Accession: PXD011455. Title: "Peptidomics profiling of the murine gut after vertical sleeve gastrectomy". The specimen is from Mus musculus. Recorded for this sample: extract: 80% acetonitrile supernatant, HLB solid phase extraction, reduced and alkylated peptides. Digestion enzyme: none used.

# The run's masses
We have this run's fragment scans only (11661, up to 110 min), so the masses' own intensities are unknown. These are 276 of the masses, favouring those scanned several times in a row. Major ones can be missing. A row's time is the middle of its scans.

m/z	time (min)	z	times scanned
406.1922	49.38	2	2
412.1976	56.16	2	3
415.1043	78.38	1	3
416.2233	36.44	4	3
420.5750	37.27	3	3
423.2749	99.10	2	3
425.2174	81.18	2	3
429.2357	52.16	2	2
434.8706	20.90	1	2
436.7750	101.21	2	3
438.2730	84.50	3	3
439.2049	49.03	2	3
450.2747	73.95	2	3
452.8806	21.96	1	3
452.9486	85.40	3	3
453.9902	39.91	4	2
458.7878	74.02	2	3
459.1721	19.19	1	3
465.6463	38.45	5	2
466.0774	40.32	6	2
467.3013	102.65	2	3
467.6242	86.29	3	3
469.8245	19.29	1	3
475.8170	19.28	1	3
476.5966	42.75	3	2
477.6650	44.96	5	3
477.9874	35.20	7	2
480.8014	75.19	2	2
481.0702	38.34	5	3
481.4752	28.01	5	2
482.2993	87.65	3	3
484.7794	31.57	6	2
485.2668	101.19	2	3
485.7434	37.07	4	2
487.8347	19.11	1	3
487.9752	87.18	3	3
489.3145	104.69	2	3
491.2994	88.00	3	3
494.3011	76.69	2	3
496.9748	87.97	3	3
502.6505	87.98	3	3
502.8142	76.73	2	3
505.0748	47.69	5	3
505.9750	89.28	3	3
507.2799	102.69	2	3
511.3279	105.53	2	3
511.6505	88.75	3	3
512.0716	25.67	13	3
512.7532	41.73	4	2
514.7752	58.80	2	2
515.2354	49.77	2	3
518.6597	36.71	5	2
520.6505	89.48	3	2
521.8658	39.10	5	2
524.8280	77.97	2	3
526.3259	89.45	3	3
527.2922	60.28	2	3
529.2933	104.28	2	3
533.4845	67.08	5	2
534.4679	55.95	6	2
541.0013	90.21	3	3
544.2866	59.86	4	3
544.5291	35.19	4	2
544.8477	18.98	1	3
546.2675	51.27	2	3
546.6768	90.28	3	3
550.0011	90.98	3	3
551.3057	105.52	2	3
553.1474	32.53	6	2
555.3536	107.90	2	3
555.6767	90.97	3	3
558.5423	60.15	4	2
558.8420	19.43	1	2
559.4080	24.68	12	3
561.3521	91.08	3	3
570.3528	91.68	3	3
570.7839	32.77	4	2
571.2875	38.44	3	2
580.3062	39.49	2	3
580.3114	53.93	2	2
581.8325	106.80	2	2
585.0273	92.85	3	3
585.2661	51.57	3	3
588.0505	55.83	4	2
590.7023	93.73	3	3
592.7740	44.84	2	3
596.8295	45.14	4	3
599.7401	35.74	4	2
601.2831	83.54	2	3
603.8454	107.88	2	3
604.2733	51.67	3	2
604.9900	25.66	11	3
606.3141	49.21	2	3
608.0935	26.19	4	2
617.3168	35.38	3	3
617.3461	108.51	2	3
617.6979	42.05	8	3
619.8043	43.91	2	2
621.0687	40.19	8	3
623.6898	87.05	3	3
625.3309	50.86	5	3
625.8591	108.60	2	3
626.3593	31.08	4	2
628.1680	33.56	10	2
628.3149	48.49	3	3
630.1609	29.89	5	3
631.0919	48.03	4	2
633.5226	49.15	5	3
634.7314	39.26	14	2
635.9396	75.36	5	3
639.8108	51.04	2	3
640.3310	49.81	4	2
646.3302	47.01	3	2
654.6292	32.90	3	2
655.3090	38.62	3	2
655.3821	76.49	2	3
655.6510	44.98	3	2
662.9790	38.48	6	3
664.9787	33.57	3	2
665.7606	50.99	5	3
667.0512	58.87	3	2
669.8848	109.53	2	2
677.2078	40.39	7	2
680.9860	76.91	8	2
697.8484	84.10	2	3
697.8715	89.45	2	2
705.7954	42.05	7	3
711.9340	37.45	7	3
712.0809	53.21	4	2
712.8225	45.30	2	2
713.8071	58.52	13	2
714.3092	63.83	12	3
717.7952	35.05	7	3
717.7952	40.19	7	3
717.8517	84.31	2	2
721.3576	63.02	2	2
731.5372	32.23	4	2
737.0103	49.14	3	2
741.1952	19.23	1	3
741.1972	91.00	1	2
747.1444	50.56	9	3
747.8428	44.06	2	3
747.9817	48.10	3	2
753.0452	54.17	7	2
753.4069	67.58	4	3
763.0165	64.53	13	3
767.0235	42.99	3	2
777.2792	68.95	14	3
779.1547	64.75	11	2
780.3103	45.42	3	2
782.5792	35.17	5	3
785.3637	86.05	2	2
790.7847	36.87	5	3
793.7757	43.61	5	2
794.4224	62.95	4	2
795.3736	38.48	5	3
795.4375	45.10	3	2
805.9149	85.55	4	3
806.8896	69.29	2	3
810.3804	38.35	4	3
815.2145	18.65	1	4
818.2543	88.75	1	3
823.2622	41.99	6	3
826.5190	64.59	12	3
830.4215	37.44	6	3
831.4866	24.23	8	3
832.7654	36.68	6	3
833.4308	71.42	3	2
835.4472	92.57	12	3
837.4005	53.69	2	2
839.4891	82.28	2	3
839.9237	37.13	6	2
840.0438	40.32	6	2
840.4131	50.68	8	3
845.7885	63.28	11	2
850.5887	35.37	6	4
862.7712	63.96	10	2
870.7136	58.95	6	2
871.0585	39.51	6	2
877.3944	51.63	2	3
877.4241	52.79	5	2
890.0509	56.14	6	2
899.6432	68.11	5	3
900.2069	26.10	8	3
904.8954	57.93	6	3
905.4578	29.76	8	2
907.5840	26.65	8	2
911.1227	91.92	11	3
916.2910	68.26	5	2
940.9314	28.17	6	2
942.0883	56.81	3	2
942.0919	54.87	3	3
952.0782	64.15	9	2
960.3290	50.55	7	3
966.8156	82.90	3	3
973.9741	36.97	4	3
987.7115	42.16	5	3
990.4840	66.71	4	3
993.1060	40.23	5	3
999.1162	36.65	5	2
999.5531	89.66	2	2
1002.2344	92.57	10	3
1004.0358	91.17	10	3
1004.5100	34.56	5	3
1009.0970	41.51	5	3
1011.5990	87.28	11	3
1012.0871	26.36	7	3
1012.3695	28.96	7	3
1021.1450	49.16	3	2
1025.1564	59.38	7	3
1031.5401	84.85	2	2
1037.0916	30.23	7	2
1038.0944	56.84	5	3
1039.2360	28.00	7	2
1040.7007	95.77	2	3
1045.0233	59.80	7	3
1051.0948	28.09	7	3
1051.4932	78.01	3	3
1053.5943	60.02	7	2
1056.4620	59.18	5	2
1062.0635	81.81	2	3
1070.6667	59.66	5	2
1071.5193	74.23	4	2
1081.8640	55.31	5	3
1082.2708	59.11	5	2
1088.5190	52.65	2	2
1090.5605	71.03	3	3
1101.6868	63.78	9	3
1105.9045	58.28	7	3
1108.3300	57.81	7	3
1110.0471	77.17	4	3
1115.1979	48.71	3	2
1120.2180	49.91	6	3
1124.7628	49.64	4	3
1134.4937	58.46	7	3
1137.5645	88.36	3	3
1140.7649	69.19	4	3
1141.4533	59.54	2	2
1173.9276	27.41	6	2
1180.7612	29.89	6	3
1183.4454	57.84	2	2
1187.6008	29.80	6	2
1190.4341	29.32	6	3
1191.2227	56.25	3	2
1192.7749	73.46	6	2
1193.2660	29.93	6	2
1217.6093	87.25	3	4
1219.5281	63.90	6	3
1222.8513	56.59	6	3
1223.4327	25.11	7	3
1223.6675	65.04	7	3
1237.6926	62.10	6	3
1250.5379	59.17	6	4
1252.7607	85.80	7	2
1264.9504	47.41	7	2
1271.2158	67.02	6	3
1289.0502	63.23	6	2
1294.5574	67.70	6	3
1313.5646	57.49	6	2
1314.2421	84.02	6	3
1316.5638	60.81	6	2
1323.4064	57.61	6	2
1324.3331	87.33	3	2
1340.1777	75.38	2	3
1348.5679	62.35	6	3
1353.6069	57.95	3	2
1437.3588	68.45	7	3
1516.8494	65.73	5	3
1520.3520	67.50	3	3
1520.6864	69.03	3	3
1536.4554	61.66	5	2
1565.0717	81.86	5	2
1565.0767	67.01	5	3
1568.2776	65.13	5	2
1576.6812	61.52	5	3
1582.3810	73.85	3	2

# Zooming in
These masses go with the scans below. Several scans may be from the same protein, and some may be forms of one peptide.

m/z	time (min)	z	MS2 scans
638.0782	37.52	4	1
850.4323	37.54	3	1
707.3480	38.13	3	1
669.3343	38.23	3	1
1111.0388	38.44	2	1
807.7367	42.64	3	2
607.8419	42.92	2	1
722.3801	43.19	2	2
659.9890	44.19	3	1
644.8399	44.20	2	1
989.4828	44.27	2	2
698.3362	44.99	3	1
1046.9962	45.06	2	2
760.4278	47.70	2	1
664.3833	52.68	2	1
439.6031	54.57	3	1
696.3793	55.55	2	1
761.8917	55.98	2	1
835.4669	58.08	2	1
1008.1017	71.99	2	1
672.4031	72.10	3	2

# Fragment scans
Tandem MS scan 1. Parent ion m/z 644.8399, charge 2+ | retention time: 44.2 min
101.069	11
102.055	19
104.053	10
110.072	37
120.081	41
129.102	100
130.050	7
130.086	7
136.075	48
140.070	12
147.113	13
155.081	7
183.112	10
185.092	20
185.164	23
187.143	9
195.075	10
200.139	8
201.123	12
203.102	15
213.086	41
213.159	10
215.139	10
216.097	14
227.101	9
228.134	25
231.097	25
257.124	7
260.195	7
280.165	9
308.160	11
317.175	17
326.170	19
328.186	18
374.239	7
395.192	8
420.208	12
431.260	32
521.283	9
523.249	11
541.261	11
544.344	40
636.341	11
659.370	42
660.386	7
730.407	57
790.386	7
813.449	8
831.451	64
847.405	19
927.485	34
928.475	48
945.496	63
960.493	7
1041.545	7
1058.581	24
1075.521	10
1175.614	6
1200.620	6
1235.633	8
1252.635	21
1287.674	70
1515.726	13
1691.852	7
Matched peaks: 147.113 [y1 +K], 260.195 [y2 +L], 374.239 [y3 +N], 431.260 [y4 +G], 544.344 [y5 +L], 659.370 [y6 +D], 730.407 [y7 +A], 831.451 [y8 +T], 945.496 [y9 +N], 1058.581 [y10 +L], 231.097 [b2 +ET], 129.102 [y1-H2O], 130.086 [y1-NH3], 813.449 [y8-H2O], 927.485 [y9-H2O], 928.475 [y9-NH3], 521.283 [y10-NH3(2+)], 213.086 [b2-H2O], 326.170 [b3-H2O], 541.261 [b5-H2O], 102.055 [a1], 203.102 [a2], 187.143 [TL-CO internal], 200.139 [LN-CO internal], 215.139 [TL internal], 216.097 [NT internal], 228.134 [LN internal]
Call: ETLNTADLGNLK
Posterior probability: 0.99
Source protein: BPI fold-containing family A member 2 (Bpifa2, P07743)

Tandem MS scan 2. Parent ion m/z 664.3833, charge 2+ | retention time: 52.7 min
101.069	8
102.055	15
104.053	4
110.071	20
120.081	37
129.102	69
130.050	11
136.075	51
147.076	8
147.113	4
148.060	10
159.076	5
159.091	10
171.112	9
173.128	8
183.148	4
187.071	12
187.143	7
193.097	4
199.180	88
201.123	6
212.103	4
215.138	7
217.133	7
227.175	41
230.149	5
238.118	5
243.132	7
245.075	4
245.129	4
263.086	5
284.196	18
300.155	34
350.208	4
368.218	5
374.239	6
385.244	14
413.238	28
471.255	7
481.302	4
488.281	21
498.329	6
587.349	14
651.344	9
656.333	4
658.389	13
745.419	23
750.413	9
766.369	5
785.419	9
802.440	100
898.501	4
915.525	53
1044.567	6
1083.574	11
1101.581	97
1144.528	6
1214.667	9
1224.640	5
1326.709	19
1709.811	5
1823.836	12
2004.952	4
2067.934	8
Matched peaks: 147.113 [y1 +K], 374.239 [y3 +NL], 488.281 [y4 +N], 587.349 [y5 +V], 658.389 [y6 +A], 745.419 [y7 +S], 802.440 [y8 +G], 915.525 [y9 +L], 1044.567 [y10 +E], 1101.581 [y11 +G], 1214.667 [y12 +L], 227.175 [b2 +LL], 284.196 [b3 +G], 413.238 [b4 +E], 129.102 [y1-H2O], 471.255 [y4-NH3], 785.419 [y8-NH3], 898.501 [y9-NH3], 1083.574 [y11-H2O], 199.180 [a2], 385.244 [a4], 159.076 [SA internal], 171.112 [LG internal], 187.071 [GE internal], 215.138 [EL-CO internal], 243.132 [EL internal], 300.155 [LGE internal], 102.055 [Imm-E]
Call: LLGELGSAVNNLK
Posterior probability: 0.99
Source protein: BPI fold-containing family A member 2 (Bpifa2, P07743)

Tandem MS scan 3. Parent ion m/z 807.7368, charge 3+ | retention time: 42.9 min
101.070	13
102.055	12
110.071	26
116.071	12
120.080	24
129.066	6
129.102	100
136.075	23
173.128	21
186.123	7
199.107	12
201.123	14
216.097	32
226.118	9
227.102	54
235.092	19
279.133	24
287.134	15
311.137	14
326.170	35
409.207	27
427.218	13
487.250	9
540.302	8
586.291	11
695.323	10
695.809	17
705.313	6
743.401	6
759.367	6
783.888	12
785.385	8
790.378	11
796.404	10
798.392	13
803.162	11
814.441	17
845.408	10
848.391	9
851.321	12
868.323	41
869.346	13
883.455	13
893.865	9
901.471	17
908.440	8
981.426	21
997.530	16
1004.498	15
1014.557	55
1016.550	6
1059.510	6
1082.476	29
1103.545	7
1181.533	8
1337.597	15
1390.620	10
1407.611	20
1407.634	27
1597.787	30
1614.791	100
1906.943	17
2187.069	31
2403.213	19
Matched peaks: 235.092 [y2 +TD], 981.426 [y9], 1082.476 [y10 +T], 1181.533 [y11 +V], 1407.634 [y13 +PE], 201.123 [b2 +SI], 743.401 [b7], 901.471 [b9 +TG], 1014.557 [b10 +L], 851.321 [y8-NH3], 1390.620 [y13-NH3], 695.323 [y13-H2O(2+)], 695.809 [y13-NH3(2+)], 883.455 [b9-H2O], 997.530 [b10-NH3], 173.128 [a2], 287.134 [TNA internal], 326.170 [PEV internal], 427.218 [PEVT internal], 540.302 [PEVTI internal], 101.070 [Imm-Q], 102.055 [Imm-E]
Call: SIKTNAQTGLPEVTIGKC(+57.02)SSNTD
Posterior probability: 0.90
Source protein: BPI fold-containing family A member 2 (Bpifa2, P07743)

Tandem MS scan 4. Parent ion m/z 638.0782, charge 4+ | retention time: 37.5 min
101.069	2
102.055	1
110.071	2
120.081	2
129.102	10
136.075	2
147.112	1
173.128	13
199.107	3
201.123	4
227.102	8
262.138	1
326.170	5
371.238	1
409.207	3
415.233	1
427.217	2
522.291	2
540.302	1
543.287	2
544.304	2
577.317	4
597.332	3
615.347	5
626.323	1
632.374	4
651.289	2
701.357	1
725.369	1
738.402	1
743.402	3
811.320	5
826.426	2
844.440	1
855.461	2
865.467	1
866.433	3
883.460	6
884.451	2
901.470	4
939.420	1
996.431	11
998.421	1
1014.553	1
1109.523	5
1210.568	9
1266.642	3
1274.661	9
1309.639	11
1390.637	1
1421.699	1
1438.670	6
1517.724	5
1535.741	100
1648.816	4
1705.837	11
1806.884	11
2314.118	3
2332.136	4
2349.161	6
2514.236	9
Compared with scan 3, this peptide measures about 128.10 Da heavier. Shared peaks include that scan's b2, b7, b9 and b10. Shifted by that mass: that scan's y9 to 1109.523 (y10 here), y10 to 1210.568 (y11 here), y11 to 1309.639 (y12 here), y13 to 1535.741 (y14 here).
Matched peaks: 147.112 [y1 +K], 262.138 [y2 +D], 651.289 [y6], 811.320 [y7 +C(+57.02)], 939.420 [y8 +K], 996.431 [y9 +G], 1109.523 [y10 +I], 1210.568 [y11 +T], 1309.639 [y12 +V], 1438.670 [y13 +E], 1535.741 [y14 +P], 1648.816 [y15 +L], 1705.837 [y16 +G], 1806.884 [y17 +T], 2349.161 [y22], 201.123 [b2 +SI], 544.304 [b5 +KTN], 615.347 [b6 +A], 743.402 [b7 +Q], 844.440 [b8 +T], 901.470 [b9 +G], 1014.553 [b10 +L], 129.102 [y1-H2O], 1517.724 [y14-H2O], 2332.136 [y22-NH3], 597.332 [b6-H2O], 883.460 [b9-H2O], 884.451 [b9-NH3], 173.128 [a2], 199.107 [PE-CO internal], 227.102 [PE internal], 326.170 [PEV internal], 427.217 [PEVT internal], 540.302 [PEVTI internal], 101.069 [Imm-Q], 102.055 [Imm-E]
Call: SIKTNAQTGLPEVTIGKC(+57.02)SSNTDK
Posterior probability: 0.99
Source protein: BPI fold-containing family A member 2 (Bpifa2, P07743)

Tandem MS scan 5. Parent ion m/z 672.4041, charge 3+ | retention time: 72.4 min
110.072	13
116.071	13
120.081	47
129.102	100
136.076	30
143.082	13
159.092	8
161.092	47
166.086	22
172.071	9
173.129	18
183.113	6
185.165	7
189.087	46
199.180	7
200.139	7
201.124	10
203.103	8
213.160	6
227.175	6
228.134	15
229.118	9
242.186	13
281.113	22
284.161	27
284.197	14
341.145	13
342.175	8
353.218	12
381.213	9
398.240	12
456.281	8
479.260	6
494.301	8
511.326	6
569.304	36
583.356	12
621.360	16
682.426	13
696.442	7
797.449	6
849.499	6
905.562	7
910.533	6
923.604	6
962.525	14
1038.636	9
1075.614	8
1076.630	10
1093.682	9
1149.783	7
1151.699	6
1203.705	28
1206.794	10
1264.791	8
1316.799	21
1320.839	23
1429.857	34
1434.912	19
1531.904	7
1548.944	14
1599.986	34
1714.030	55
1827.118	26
Matched peaks: 166.086 [y1 +F], 281.113 [y2 +D], 621.360 [y5 +KVL], 962.525 [y8 +NNL], 1075.614 [y9 +I], 1203.705 [y10 +K], 1316.799 [y11 +L], 1429.857 [y12 +L], 1599.986 [y14 +GL], 1714.030 [y15 +N], 1827.118 [y16 +L], 189.087 [b2 +TS], 284.161 [b3-H2O], 161.092 [a2], 172.071 [NG internal], 173.129 [SL-CO internal], 183.113 [SL-H2O internal], 185.165 [VL-CO internal], 199.180 [LL-CO internal], 200.139 [LN-CO internal], 201.124 [SL internal], 213.160 [VL internal], 227.175 [LL internal], 228.134 [LN internal], 229.118 [LD internal], 242.186 [LK internal], 284.197 [GLL internal], 342.175 [INN internal], 398.240 [LNGL internal], 456.281 [KVLD internal], 120.081 [Imm-F]
Call: TSLNGLLLKINNLKVLDF
Posterior probability: 0.99
Source protein: BPI fold-containing family A member 2 (Bpifa2, P07743)

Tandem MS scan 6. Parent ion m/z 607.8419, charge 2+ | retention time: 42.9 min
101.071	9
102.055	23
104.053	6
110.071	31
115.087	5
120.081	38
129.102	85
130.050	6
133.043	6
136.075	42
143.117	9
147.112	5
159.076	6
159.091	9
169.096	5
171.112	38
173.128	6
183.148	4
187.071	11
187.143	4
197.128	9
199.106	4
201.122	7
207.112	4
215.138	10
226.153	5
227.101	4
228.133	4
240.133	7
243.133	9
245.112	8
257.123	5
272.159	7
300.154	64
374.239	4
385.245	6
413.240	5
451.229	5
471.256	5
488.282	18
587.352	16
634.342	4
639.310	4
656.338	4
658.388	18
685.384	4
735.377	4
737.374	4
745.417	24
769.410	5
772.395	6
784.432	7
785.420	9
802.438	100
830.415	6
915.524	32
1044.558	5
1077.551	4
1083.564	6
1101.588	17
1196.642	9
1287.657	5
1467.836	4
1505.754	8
Against scan 2, the neutral mass is about 113.08 Da lighter. The peaks in common include that scan's y4, y5, y6, y7, y8, y9, y10 and y11. Moved by the same mass: scan 2's b3 to 171.112 (b2 here), b4 to 300.154 (b3 here).
Matched peaks: 147.112 [y1 +K], 374.239 [y3 +NL], 488.282 [y4 +N], 587.352 [y5 +V], 658.388 [y6 +A], 745.417 [y7 +S], 802.438 [y8 +G], 915.524 [y9 +L], 1044.558 [y10 +E], 1101.588 [y11 +G], 171.112 [b2 +LG], 300.154 [b3 +E], 413.240 [b4 +L], 129.102 [y1-H2O], 471.256 [y4-NH3], 784.432 [y8-H2O], 785.420 [y8-NH3], 1083.564 [y11-H2O], 143.117 [a2], 272.159 [a3], 385.245 [a4], 159.076 [SA internal], 187.071 [GE internal], 215.138 [EL-CO internal], 228.133 [NL internal], 243.133 [EL internal], 102.055 [Imm-E]
Call: LGELGSAVNNLK
Posterior probability: 0.99
Source protein: BPI fold-containing family A member 2 (Bpifa2, P07743)

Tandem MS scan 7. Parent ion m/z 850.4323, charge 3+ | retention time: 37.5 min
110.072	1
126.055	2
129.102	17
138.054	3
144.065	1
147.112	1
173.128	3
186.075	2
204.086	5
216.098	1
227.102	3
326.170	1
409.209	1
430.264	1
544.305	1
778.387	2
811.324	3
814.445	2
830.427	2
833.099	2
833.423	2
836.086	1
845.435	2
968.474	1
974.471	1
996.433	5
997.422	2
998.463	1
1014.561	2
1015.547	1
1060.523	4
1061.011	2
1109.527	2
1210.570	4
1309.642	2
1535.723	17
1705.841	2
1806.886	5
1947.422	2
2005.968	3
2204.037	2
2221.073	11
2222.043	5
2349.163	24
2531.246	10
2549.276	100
Same neutral mass as scan 4, in a different charge state and at about the same time. Recurring here: that scan's y9, y10, y11, y12, y14, y16, y17 and y22.
Matched peaks: 147.112 [y1 +K], 811.324 [y7], 996.433 [y9 +GK], 1109.527 [y10 +I], 1210.570 [y11 +T], 1309.642 [y12 +V], 1535.723 [y14 +PE], 1705.841 [y16 +GL], 1806.886 [y17 +T], 2005.968 [y19 +AQ], 1060.523 [y20(2+) +N], 2221.073 [y21 +T], 2349.163 [y22 +K], 430.264 [b4], 544.305 [b5 +N], 1014.561 [b10], 129.102 [y1-H2O], 2204.037 [y21-NH3], 173.128 [a2], 2549.276 [prec], 326.170 [PEV internal]
Call: SIKTNAQTGLPEVTIGKC(+57.02)SSNTDK
Posterior probability: 0.99
Source protein: BPI fold-containing family A member 2 (Bpifa2, P07743)

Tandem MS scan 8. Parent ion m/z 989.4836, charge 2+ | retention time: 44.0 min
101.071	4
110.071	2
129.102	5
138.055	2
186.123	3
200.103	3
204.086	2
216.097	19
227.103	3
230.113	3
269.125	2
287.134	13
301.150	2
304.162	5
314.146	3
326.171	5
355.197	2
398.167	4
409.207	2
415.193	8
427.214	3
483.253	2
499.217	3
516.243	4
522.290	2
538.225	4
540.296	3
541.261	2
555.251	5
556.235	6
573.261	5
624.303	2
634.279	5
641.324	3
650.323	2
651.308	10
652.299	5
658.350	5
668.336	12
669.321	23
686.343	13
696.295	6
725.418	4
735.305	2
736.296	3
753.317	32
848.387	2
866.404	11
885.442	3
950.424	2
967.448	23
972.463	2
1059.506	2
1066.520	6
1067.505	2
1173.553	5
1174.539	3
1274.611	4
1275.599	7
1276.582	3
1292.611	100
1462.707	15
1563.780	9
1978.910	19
Matched peaks: 696.295 [y6], 753.317 [y7 +G], 866.404 [y8 +I], 967.448 [y9 +T], 1066.520 [y10 +V], 1292.611 [y12 +PE], 1462.707 [y14 +GL], 216.097 [b2 +TN], 287.134 [b3 +A], 415.193 [b4 +Q], 516.243 [b5 +T], 573.261 [b6 +G], 686.343 [b7 +L], 735.305 [y7-H2O], 736.296 [y7-NH3], 848.387 [y8-H2O], 950.424 [y9-NH3], 1274.611 [y12-H2O], 269.125 [b3-H2O], 398.167 [b4-NH3], 499.217 [b5-NH3], 555.251 [b6-H2O], 556.235 [b6-NH3], 668.336 [b7-H2O], 669.321 [b7-NH3], 658.350 [a7], 186.123 [GK internal], 200.103 [AQ internal], 227.103 [PE internal], 230.113 [QT internal], 301.150 [AQT internal], 314.146 [NAQ internal], 326.171 [PEV internal], 101.071 [Imm-Q]
Call: TNAQTGLPEVTIGKC(+57.02)SSNT
Posterior probability: 0.99
Source protein: BPI fold-containing family A member 2 (Bpifa2, P07743)

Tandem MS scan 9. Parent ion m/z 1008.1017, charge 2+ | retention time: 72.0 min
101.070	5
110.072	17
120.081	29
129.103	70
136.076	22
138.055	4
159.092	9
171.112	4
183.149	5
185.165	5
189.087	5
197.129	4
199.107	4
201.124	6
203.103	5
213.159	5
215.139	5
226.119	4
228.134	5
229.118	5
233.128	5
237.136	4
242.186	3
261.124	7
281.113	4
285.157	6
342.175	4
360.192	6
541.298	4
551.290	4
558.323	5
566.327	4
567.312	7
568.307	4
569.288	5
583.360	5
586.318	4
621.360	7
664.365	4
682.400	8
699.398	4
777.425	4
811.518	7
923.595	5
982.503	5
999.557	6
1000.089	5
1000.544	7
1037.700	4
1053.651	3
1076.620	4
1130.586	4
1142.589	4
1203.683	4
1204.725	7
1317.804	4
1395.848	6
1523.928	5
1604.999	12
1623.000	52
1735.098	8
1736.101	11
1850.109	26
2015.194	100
Same neutral mass as scan 5, at another charge and at about the same time. The peaks in common include that scan's b2, y2 and y5.
Matched peaks: 281.113 [y2 +DF], 621.360 [y5 +KVL], 189.087 [b2 +TS], 586.318 [b6], 699.398 [b7 +L], 1850.109 [b17], 568.307 [b6-H2O], 569.288 [b6-NH3], 558.323 [a6], 2015.194 [prec], 120.081 [Imm-F]
Call: TSLNGLLLKINNLKVLDF
Posterior probability: 0.90
Source protein: BPI fold-containing family A member 2 (Bpifa2, P07743)

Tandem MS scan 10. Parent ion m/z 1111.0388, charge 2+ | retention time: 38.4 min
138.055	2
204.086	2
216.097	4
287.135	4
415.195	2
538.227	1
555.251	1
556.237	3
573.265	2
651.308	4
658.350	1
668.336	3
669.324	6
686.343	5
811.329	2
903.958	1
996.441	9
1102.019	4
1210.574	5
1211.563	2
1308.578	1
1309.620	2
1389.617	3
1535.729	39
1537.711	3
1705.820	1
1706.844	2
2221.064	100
Compared with scan 8, the neutral mass is about 243.11 Da heavier. The peaks in common include scan 8's b2, b3, b4, b6 and b7. Moved by the same mass: that scan's y7 to 996.441 (y9 here), y9 to 1210.574 (y11 here), y10 to 1309.620 (y12 here), y12 to 1535.729 (y14 here), y14 to 1705.820 (y16 here).
Matched peaks: 811.329 [y7], 996.441 [y9 +GK], 1210.574 [y11 +TI], 1309.620 [y12 +V], 1535.729 [y14 +PE], 1705.820 [y16 +GL], 903.958 [y17(2+) +T], 216.097 [b2 +TN], 287.135 [b3 +A], 415.195 [b4 +Q], 573.265 [b6 +TG], 686.343 [b7 +L], 555.251 [b6-H2O], 556.237 [b6-NH3], 668.336 [b7-H2O], 669.324 [b7-NH3], 658.350 [a7], 1102.019 [prec-H2O(2+)], 2221.064 [prec]
Call: TNAQTGLPEVTIGKC(+57.02)SSNTDK
Posterior probability: 0.99
Source protein: BPI fold-containing family A member 2 (Bpifa2, P07743)

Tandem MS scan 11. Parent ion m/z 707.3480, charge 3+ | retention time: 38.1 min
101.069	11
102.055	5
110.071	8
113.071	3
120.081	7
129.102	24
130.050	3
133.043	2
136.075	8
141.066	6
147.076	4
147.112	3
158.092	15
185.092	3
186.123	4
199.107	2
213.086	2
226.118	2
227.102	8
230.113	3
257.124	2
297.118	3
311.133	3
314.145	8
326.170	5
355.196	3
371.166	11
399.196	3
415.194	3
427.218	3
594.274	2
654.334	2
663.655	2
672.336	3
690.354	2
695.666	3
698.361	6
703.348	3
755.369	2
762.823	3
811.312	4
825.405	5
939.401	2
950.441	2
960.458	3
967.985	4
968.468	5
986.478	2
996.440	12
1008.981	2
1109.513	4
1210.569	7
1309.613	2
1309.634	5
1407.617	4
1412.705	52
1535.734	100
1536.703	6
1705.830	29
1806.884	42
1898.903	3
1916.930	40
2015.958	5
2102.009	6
Relative to scan 10, this peptide measures about 101.04 Da lighter. Recurring here: that scan's y7, y9, y11, y12, y14 and y16.
Matched peaks: 147.112 [y1 +K], 811.312 [y7], 996.440 [y9 +GK], 1109.513 [y10 +I], 1210.569 [y11 +T], 1309.634 [y12 +V], 1535.734 [y14 +PE], 1705.830 [y16 +GL], 1806.884 [y17 +T], 967.985 [y18(2+) +Q], 314.145 [b3 +NAQ], 415.194 [b4 +T], 129.102 [y1-H2O], 230.113 [y4-H2O(2+)], 1916.930 [y18-H2O], 297.118 [b3-NH3], 158.092 [a2], 186.123 [GK internal], 199.107 [PE-CO internal], 227.102 [PE internal], 326.170 [PEV internal], 427.218 [PEVT internal], 101.069 [Imm-Q], 102.055 [Imm-E], 133.043 [Imm-C(cam)]
Call: NAQTGLPEVTIGKC(+57.02)SSNTDK
Posterior probability: 0.99
Source protein: BPI fold-containing family A member 2 (Bpifa2, P07743)

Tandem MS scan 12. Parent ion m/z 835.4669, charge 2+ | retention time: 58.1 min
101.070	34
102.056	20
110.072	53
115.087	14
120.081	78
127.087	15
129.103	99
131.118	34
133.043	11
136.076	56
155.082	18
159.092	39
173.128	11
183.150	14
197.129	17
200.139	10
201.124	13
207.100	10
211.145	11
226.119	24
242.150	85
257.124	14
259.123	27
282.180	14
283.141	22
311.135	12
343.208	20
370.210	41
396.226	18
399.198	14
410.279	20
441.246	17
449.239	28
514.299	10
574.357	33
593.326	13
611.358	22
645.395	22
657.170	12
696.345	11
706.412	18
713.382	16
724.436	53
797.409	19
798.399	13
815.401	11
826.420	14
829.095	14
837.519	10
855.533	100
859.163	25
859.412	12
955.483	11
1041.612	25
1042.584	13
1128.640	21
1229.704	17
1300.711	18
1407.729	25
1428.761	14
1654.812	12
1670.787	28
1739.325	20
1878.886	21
Matched peaks: 574.357 [y5], 645.395 [y6 +A], 855.533 [y8 +PL], 1041.612 [y9 +W], 1128.640 [y10 +S], 1229.704 [y11 +T], 242.150 [b2 +LQ], 370.210 [b3 +Q], 441.246 [b4 +A], 815.401 [b7 +TSW], 713.382 [b13(2+)], 837.519 [y8-H2O], 1407.729 [b13-H2O], 282.180 [PLA internal], 410.279 [PLAK internal], 101.070 [Imm-Q], 159.092 [Imm-W]
Call: LQQATSWPLAKNSIL
Posterior probability: 0.99
Source protein: BPI fold-containing family A member 2 (Bpifa2, P07743)

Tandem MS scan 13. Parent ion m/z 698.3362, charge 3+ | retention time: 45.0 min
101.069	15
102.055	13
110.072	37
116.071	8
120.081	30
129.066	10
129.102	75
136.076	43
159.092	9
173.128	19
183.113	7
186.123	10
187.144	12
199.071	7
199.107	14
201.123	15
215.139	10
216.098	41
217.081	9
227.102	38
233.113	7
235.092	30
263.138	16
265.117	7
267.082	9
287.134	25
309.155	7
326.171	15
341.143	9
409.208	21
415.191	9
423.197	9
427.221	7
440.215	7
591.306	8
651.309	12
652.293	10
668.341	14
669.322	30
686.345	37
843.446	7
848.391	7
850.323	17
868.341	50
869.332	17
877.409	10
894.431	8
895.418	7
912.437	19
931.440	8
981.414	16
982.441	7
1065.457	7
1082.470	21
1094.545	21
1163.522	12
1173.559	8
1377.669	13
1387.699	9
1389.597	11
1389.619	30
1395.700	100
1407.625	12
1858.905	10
Compared with scan 8, this peptide measures about 115.03 Da heavier. Recurring here: that scan's b2, b3, b4 and b7. Shifted by that mass: that scan's y7 to 868.341 (y8 here), y9 to 1082.470 (y10 here), y12 to 1407.625 (y13 here).
Matched peaks: 235.092 [y2 +TD], 868.341 [y8], 981.414 [y9 +I], 1082.470 [y10 +T], 1407.625 [y13 +PEV], 216.098 [b2 +TN], 287.134 [b3 +A], 415.191 [b4 +Q], 686.345 [b7 +TGL], 912.437 [b9 +PE], 1858.905 [b18], 217.081 [y2-H2O], 850.323 [y8-H2O], 1065.457 [y10-NH3], 1163.522 [y11-H2O], 1389.619 [y13-H2O], 199.071 [b2-NH3], 668.341 [b7-H2O], 669.322 [b7-NH3], 894.431 [b9-H2O], 895.418 [b9-NH3], 1094.545 [b11-H2O], 326.171 [PEV internal], 101.069 [Imm-Q], 102.055 [Imm-E]
Call: TNAQTGLPEVTIGKC(+57.02)SSNTD
Posterior probability: 0.90
Source protein: BPI fold-containing family A member 2 (Bpifa2, P07743)

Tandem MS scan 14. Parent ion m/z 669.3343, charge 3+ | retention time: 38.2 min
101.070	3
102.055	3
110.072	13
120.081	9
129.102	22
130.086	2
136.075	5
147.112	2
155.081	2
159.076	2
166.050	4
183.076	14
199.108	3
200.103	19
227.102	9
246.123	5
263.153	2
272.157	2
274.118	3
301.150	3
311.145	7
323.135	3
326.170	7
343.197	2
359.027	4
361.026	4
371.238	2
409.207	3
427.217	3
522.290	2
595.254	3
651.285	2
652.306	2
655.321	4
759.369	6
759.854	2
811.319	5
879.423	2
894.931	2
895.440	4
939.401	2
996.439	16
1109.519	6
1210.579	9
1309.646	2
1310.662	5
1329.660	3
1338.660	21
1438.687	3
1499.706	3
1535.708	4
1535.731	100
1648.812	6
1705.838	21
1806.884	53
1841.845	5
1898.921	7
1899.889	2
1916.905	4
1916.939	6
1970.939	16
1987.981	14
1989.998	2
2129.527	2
Relative to scan 11, the neutral mass is about 114.04 Da lighter. The peaks in common include scan 11's y7, y9, y10, y11, y12, y14, y16 and y17. Moved by the same mass: scan 11's b3 to 200.103 (b2 here), b4 to 301.150 (b3 here).
Matched peaks: 147.112 [y1 +K], 651.285 [y6], 811.319 [y7 +C(+57.02)], 996.439 [y9 +GK], 1109.519 [y10 +I], 1210.579 [y11 +T], 1309.646 [y12 +V], 655.321 [y12(2+)], 1438.687 [y13 +E], 1535.731 [y14 +P], 1648.812 [y15 +L], 1705.838 [y16 +G], 1806.884 [y17 +T], 200.103 [b2 +AQ], 301.150 [b3 +T], 129.102 [y1-H2O], 130.086 [y1-NH3], 274.118 [y5-NH3(2+)], 759.369 [y14-H2O(2+)], 759.854 [y14-NH3(2+)], 894.931 [y17-H2O(2+)], 895.440 [y17-NH3(2+)], 1916.939 [y18-H2O], 183.076 [b2-NH3], 1338.660 [b13-NH3], 1841.845 [b18-H2O], 159.076 [TG internal], 199.108 [PE-CO internal], 227.102 [PE internal], 272.157 [TGL internal], 326.170 [PEV internal], 427.217 [PEVT internal], 101.070 [Imm-Q], 102.055 [Imm-E]
Call: AQTGLPEVTIGKC(+57.02)SSNTDK
Posterior probability: 0.99
Source protein: BPI fold-containing family A member 2 (Bpifa2, P07743)

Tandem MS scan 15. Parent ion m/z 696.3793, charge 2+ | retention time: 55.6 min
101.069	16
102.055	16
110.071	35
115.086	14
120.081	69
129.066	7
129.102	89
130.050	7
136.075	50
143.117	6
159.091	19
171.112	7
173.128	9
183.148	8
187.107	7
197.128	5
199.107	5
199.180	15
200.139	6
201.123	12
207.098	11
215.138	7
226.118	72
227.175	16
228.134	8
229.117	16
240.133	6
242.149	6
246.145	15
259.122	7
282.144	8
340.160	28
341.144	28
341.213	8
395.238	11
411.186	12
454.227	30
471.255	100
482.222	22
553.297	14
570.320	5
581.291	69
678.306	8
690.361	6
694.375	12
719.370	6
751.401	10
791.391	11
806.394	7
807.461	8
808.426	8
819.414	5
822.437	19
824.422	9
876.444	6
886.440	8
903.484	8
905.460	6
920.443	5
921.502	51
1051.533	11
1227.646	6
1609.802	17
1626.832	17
Matched peaks: 246.145 [y2 +NL], 471.255 [y4 +PQ], 570.320 [y5 +V], 1051.533 [y10], 227.175 [b2 +IL], 341.213 [b3 +N], 751.401 [b7], 822.437 [b8 +A], 921.502 [b9 +V], 228.134 [y2-H2O], 229.117 [y2-NH3], 454.227 [y4-NH3], 553.297 [y5-NH3], 903.484 [b9-H2O], 199.180 [a2], 282.144 [PPS internal], 340.160 [PQN internal], 411.186 [PPSE internal], 482.222 [PPSEA internal], 581.291 [PPSEAV internal], 102.055 [Imm-E]
Call: ILNPPSEAVPQNL
Posterior probability: 0.99
Source protein: BPI fold-containing family A member 2 (Bpifa2, P07743)

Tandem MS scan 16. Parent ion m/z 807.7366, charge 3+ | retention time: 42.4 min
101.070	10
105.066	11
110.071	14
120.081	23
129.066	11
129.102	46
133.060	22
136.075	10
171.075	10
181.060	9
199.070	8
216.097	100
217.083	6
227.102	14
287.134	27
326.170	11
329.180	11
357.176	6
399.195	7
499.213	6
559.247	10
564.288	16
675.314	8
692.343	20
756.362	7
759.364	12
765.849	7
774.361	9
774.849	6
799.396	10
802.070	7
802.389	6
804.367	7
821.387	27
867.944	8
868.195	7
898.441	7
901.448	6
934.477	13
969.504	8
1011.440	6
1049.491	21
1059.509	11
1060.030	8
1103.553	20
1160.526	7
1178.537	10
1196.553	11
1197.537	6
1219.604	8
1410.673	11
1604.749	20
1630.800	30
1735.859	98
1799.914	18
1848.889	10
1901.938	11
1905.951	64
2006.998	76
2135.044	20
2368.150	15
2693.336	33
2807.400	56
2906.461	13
Compared with scan 10, the neutral mass is about 200.12 Da heavier. The peaks in common include scan 10's b2 and b3. Moved by the same mass: scan 10's y7 to 1011.440 (y9 here), y9 to 1196.553 (y11 here), y11 to 1410.673 (y13 here), y14 to 1735.859 (y16 here), y16 to 1905.951 (y18 here).
Matched peaks: 1011.440 [y9], 1196.553 [y11 +GK], 1410.673 [y13 +TI], 1735.859 [y16 +PEV], 1905.951 [y18 +GL], 2006.998 [y19 +T], 2135.044 [y20 +Q], 1103.553 [y21(2+) +A], 216.097 [b2 +TN], 287.134 [b3 +A], 1178.537 [y11-H2O], 1059.509 [y20-NH3(2+)], 199.070 [b2-NH3], 499.213 [b5-NH3], 227.102 [PE internal], 326.170 [PEV internal], 101.070 [Imm-Q]
Call: TNAQTGLPEVTIGKC(+57.02)SSNTDKIS
Posterior probability: 0.90
Source protein: BPI fold-containing family A member 2 (Bpifa2, P07743)
Further peaks fit a co-eluting peptide: SQLQDASSGPGTNEDLEQRQFN (3+, m/z 807.70): 133.060 [y1], 329.180 [b3], 564.288 [y4], 692.343 [y5], 821.387 [y6], 934.477 [y7], 1049.491 [y8]

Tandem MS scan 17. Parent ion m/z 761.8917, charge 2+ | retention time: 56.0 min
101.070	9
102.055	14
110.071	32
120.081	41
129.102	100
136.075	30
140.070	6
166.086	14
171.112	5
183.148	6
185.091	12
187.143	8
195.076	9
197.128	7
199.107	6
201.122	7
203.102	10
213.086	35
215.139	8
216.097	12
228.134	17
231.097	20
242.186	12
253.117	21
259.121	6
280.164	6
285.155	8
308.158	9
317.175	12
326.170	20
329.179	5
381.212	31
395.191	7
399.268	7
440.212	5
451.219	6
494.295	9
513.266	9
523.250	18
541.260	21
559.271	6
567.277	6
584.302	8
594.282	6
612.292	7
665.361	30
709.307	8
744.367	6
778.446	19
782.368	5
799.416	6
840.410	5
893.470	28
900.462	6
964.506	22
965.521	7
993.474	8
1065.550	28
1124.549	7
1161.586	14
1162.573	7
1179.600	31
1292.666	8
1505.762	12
Relative to scan 1, the neutral mass is about 234.10 Da heavier. Recurring here: that scan's b2. Shifted by that mass: that scan's y1 to 381.212 (y3 here), y2 to 494.295 (y4 here), y4 to 665.361 (y6 here), y5 to 778.446 (y7 here), y6 to 893.470 (y8 here).
Matched peaks: 166.086 [y1 +F], 253.117 [y2 +S], 381.212 [y3 +K], 494.295 [y4 +L], 665.361 [y6 +GN], 778.446 [y7 +L], 893.470 [y8 +D], 964.506 [y9 +A], 1065.550 [y10 +T], 1179.600 [y11 +N], 231.097 [b2 +ET], 559.271 [b5 +LNT], 1161.586 [y11-H2O], 1162.573 [y11-NH3], 213.086 [b2-H2O], 326.170 [b3-H2O], 440.212 [b4-H2O], 541.260 [b5-H2O], 612.292 [b6-H2O], 840.410 [b8-H2O], 1124.549 [b11-H2O], 102.055 [a1], 203.102 [a2], 171.112 [LG internal], 187.143 [TL-CO internal], 197.128 [TL-H2O internal], 215.139 [TL internal], 216.097 [NT internal], 228.134 [LN internal], 242.186 [LK internal], 285.155 [LGN internal], 329.179 [TLN internal], 120.081 [Imm-F]
Call: ETLNTADLGNLKSF
Posterior probability: 0.99
Source protein: BPI fold-containing family A member 2 (Bpifa2, P07743)

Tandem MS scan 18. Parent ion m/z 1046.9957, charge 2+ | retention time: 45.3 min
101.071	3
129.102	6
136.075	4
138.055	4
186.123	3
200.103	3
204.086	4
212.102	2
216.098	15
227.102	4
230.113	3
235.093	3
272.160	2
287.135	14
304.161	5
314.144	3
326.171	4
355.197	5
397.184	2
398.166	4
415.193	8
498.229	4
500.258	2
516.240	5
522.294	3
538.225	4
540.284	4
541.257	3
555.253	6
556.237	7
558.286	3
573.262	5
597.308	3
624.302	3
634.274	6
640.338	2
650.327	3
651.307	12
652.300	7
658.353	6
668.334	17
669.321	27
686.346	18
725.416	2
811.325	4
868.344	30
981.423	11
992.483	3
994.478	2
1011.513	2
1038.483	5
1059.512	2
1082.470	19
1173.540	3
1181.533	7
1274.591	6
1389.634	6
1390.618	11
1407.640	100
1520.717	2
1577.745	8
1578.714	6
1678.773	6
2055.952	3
The same neutral mass as scan 13, at another charge and at about the same time. The peaks in common include that scan's b3, b4, b7, y2, y8, y9, y10 and y13.
Matched peaks: 235.093 [y2 +TD], 811.325 [y7], 868.344 [y8 +G], 981.423 [y9 +I], 1082.470 [y10 +T], 1407.640 [y13 +PEV], 1520.717 [y14 +L], 1577.745 [y15 +G], 216.098 [b2 +TN], 287.135 [b3 +A], 415.193 [b4 +Q], 516.240 [b5 +T], 573.262 [b6 +G], 686.346 [b7 +L], 1011.513 [b10 +PEV], 1389.634 [y13-H2O], 1390.618 [y13-NH3], 397.184 [b4-H2O], 398.166 [b4-NH3], 498.229 [b5-H2O], 555.253 [b6-H2O], 556.237 [b6-NH3], 668.334 [b7-H2O], 669.321 [b7-NH3], 994.478 [b10-NH3], 658.353 [a7], 1038.483 [prec-NH3(2+)], 186.123 [GK internal], 200.103 [AQ internal], 212.102 [QT-H2O internal], 227.102 [PE internal], 230.113 [QT internal], 272.160 [TGL internal], 314.144 [NAQ internal], 326.171 [PEV internal], 101.071 [Imm-Q]
Call: TNAQTGLPEVTIGKC(+57.02)SSNTD
Posterior probability: 0.99
Source protein: BPI fold-containing family A member 2 (Bpifa2, P07743)

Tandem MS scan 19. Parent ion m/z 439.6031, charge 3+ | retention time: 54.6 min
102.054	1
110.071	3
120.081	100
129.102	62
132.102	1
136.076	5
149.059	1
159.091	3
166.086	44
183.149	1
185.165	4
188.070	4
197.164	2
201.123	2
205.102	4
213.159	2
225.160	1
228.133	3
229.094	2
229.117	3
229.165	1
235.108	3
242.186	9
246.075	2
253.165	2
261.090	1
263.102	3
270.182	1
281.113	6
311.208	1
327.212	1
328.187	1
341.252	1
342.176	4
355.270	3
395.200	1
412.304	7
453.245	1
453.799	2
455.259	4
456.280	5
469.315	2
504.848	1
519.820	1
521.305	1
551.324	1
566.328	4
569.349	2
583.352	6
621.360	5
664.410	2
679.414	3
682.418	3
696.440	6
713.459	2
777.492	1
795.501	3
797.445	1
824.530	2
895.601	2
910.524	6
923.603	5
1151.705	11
Relative to scan 9, the neutral mass is about 698.40 Da lighter. Shared peaks include scan 9's y2 and y5. Moved by the same mass: scan 9's b17 to 1151.705 (b10 here).
Matched peaks: 166.086 [y1 +F], 281.113 [y2 +D], 621.360 [y5 +KVL], 242.186 [b2 +LK], 355.270 [b3 +I], 469.315 [b4 +N], 583.352 [b5 +N], 696.440 [b6 +L], 824.530 [b7 +K], 923.603 [b8 +V], 1151.705 [b10 +LD], 263.102 [y2-H2O], 225.160 [b2-NH3], 566.328 [b5-NH3], 679.414 [b6-NH3], 895.601 [a8], 185.165 [VL-CO internal], 201.123 [LD-CO internal], 213.159 [VL internal], 228.133 [IN internal], 229.094 [NN internal], 229.117 [LD internal], 328.187 [VLD internal], 341.252 [LKV internal], 342.176 [INN internal], 455.259 [INNL internal], 456.280 [KVLD internal], 120.081 [Imm-F]
Call: LKINNLKVLDF
Posterior probability: 0.98
Source protein: BPI fold-containing family A member 2 (Bpifa2, P07743)

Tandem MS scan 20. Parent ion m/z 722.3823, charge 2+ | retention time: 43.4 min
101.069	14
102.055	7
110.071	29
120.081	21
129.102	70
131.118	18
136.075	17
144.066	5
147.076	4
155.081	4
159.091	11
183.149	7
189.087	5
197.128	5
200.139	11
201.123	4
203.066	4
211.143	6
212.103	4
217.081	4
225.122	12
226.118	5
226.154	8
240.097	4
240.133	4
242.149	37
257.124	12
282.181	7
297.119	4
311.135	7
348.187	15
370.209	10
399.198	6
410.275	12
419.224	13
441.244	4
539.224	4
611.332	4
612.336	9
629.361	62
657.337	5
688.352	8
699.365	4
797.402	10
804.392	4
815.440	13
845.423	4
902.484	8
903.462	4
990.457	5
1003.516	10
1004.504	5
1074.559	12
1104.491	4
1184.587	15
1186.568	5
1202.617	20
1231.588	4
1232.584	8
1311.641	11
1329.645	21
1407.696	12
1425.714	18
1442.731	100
Against scan 12, this peptide measures about 226.17 Da lighter. Shared peaks include that scan's b2, b3 and b4. Shifted by that mass: that scan's y5 to 348.187 (y3 here), y6 to 419.224 (y4 here), y8 to 629.361 (y6 here), y9 to 815.440 (y7 here), y10 to 902.484 (y8 here).
Matched peaks: 348.187 [y3 +KNS], 419.224 [y4 +A], 629.361 [y6 +PL], 815.440 [y7 +W], 902.484 [y8 +S], 1003.516 [y9 +T], 1074.559 [y10 +A], 1202.617 [y11 +Q], 242.149 [b2 +LQ], 370.209 [b3 +Q], 441.244 [b4 +A], 203.066 [y2-NH3], 612.336 [y6-NH3], 225.122 [b2-NH3], 797.402 [b7-H2O], 282.181 [PLA internal], 410.275 [PLAK internal], 159.091 [Imm-W]
Call: LQQATSWPLAKNS
Posterior probability: 0.99
Source protein: BPI fold-containing family A member 2 (Bpifa2, P07743)

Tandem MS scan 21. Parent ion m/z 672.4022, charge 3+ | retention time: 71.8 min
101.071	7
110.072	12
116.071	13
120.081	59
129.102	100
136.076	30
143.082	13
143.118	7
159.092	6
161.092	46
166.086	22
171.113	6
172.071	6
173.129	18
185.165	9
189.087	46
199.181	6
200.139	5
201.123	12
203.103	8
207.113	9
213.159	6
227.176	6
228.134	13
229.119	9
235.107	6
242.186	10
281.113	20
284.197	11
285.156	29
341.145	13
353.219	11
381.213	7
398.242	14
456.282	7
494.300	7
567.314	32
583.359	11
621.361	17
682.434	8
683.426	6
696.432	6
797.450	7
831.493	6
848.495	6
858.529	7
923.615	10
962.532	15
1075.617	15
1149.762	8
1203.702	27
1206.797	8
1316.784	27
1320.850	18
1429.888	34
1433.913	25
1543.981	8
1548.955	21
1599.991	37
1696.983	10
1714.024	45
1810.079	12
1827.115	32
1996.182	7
The same neutral mass as scan 9, at another charge and at about the same time. The peaks in common include that scan's b2, y2 and y5.
Matched peaks: 166.086 [y1 +F], 281.113 [y2 +D], 621.361 [y5 +KVL], 848.495 [y7 +NL], 962.532 [y8 +N], 1075.617 [y9 +I], 1203.702 [y10 +K], 1316.784 [y11 +L], 1429.888 [y12 +L], 1599.991 [y14 +GL], 1714.024 [y15 +N], 1827.115 [y16 +L], 189.087 [b2 +TS], 1810.079 [y16-NH3], 161.092 [a2], 143.118 [GL-CO internal], 171.113 [GL internal], 172.071 [NG internal], 173.129 [SL-CO internal], 185.165 [VL-CO internal], 199.181 [LL-CO internal], 200.139 [LN-CO internal], 201.123 [SL internal], 213.159 [VL internal], 227.176 [LL internal], 228.134 [LN internal], 229.119 [LD internal], 242.186 [LK internal], 284.197 [GLL internal], 285.156 [LNG internal], 398.242 [LNGL internal], 456.282 [KVLD internal], 120.081 [Imm-F]
Call: TSLNGLLLKINNLKVLDF
Posterior probability: 0.99
Source protein: BPI fold-containing family A member 2 (Bpifa2, P07743)

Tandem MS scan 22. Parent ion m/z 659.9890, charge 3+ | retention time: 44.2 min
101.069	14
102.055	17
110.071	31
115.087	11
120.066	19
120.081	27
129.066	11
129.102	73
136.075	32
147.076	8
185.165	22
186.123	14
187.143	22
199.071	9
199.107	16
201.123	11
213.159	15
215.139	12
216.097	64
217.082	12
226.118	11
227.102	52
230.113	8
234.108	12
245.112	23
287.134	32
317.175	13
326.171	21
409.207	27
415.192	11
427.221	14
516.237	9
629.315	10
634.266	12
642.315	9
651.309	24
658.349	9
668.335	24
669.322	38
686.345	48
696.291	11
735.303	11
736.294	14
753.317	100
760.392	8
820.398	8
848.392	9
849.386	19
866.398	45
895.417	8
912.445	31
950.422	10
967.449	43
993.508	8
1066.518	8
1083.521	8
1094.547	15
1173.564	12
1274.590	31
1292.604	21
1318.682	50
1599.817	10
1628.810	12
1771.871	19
The same neutral mass as scan 8, at another charge and at about the same time. The peaks in common include scan 8's b5, b7, y6, y7, y8, y9, y10 and y12.
Matched peaks: 120.066 [y1 +T], 234.108 [y2 +N], 696.291 [y6], 753.317 [y7 +G], 866.398 [y8 +I], 967.449 [y9 +T], 1066.518 [y10 +V], 1292.604 [y12 +PE], 216.097 [b2 +TN], 287.134 [b3 +A], 415.192 [b4 +Q], 516.237 [b5 +T], 686.345 [b7 +GL], 912.445 [b9 +PE], 102.055 [y1-H2O], 217.082 [y2-NH3], 735.303 [y7-H2O], 736.294 [y7-NH3], 848.392 [y8-H2O], 950.422 [y9-NH3], 1274.590 [y12-H2O], 199.071 [b2-NH3], 668.335 [b7-H2O], 669.322 [b7-NH3], 895.417 [b9-NH3], 1094.547 [b11-H2O], 658.349 [a7], 186.123 [GK internal], 187.143 [TI-CO internal], 199.107 [PE-CO internal], 201.123 [VT internal], 215.139 [TI internal], 227.102 [PE internal], 230.113 [QT internal], 326.171 [PEV internal], 101.069 [Imm-Q]
Call: TNAQTGLPEVTIGKC(+57.02)SSNT
Posterior probability: 0.99
Source protein: BPI fold-containing family A member 2 (Bpifa2, P07743)

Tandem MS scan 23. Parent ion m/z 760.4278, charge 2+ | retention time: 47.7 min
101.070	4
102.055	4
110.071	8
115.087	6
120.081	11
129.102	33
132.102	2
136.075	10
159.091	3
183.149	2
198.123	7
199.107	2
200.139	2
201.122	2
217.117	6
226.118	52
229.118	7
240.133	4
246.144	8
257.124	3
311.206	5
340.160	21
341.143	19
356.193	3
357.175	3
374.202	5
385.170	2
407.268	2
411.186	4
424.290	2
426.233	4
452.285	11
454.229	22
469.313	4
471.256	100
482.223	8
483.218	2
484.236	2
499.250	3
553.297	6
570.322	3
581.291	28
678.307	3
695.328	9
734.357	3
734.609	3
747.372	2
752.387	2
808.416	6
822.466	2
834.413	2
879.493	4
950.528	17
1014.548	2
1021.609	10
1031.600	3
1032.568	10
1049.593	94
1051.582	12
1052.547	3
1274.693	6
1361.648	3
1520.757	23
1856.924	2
Compared with scan 15, the neutral mass is about 128.10 Da heavier. Shared peaks include scan 15's y2, y4 and y5. Shifted by that mass: that scan's b3 to 469.313 (b4 here), b7 to 879.493 (b8 here), b8 to 950.528 (b9 here), b9 to 1049.593 (b10 here).
Matched peaks: 132.102 [y1 +L], 246.144 [y2 +N], 374.202 [y3 +Q], 471.256 [y4 +P], 570.322 [y5 +V], 469.313 [b4], 879.493 [b8], 950.528 [b9 +A], 1049.593 [b10 +V], 229.118 [y2-NH3], 356.193 [y3-H2O], 357.175 [y3-NH3], 454.229 [y4-NH3], 553.297 [y5-NH3], 752.387 [y7-H2O], 452.285 [b4-NH3], 1032.568 [b10-NH3], 198.123 [PQ-CO internal], 226.118 [PQ internal], 340.160 [PQN internal], 385.170 [PSEA internal], 411.186 [PPSE internal], 482.223 [PPSEA internal], 484.236 [PSEAV internal], 581.291 [PPSEAV internal], 101.070 [Imm-Q], 102.055 [Imm-E]
Call: KILNPPSEAVPQNL
Posterior probability: 0.99
Source protein: BPI fold-containing family A member 2 (Bpifa2, P07743)

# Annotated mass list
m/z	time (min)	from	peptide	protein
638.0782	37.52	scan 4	SIKTNAQTGLPEVTIGKC(+57.02)SSNTDK	Bpifa2
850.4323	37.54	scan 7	SIKTNAQTGLPEVTIGKC(+57.02)SSNTDK	Bpifa2
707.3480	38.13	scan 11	NAQTGLPEVTIGKC(+57.02)SSNTDK	Bpifa2
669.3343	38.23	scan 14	AQTGLPEVTIGKC(+57.02)SSNTDK	Bpifa2
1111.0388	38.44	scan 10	TNAQTGLPEVTIGKC(+57.02)SSNTDK	Bpifa2
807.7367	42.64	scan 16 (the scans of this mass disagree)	TNAQTGLPEVTIGKC(+57.02)SSNTDKIS	Bpifa2
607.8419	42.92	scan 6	LGELGSAVNNLK	Bpifa2
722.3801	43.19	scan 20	LQQATSWPLAKNS	Bpifa2
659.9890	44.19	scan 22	TNAQTGLPEVTIGKC(+57.02)SSNT	Bpifa2
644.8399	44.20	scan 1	ETLNTADLGNLK	Bpifa2
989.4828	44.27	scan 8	TNAQTGLPEVTIGKC(+57.02)SSNT	Bpifa2
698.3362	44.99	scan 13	TNAQTGLPEVTIGKC(+57.02)SSNTD	Bpifa2
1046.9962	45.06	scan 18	TNAQTGLPEVTIGKC(+57.02)SSNTD	Bpifa2
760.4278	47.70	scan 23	KILNPPSEAVPQNL	Bpifa2
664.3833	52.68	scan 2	LLGELGSAVNNLK	Bpifa2
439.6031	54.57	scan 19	LKINNLKVLDF	Bpifa2
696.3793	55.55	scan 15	ILNPPSEAVPQNL	Bpifa2
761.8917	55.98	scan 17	ETLNTADLGNLKSF	Bpifa2
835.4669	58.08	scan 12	LQQATSWPLAKNSIL	Bpifa2
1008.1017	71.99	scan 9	TSLNGLLLKINNLKVLDF	Bpifa2
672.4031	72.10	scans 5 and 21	TSLNGLLLKINNLKVLDF	Bpifa2

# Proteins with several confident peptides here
- Scans 1, 2, 3, 4, 5, 6, 7, 8, 9, 10, 11, 12, 13, 14, 15, 16, 17, 18, 19, 20, 21, 22 and 23: 18 peptides of BPI fold-containing family A member 2 (Bpifa2, P07743). These scans cover residues 21-46, 53-99 and 144-169 of its 235 residues.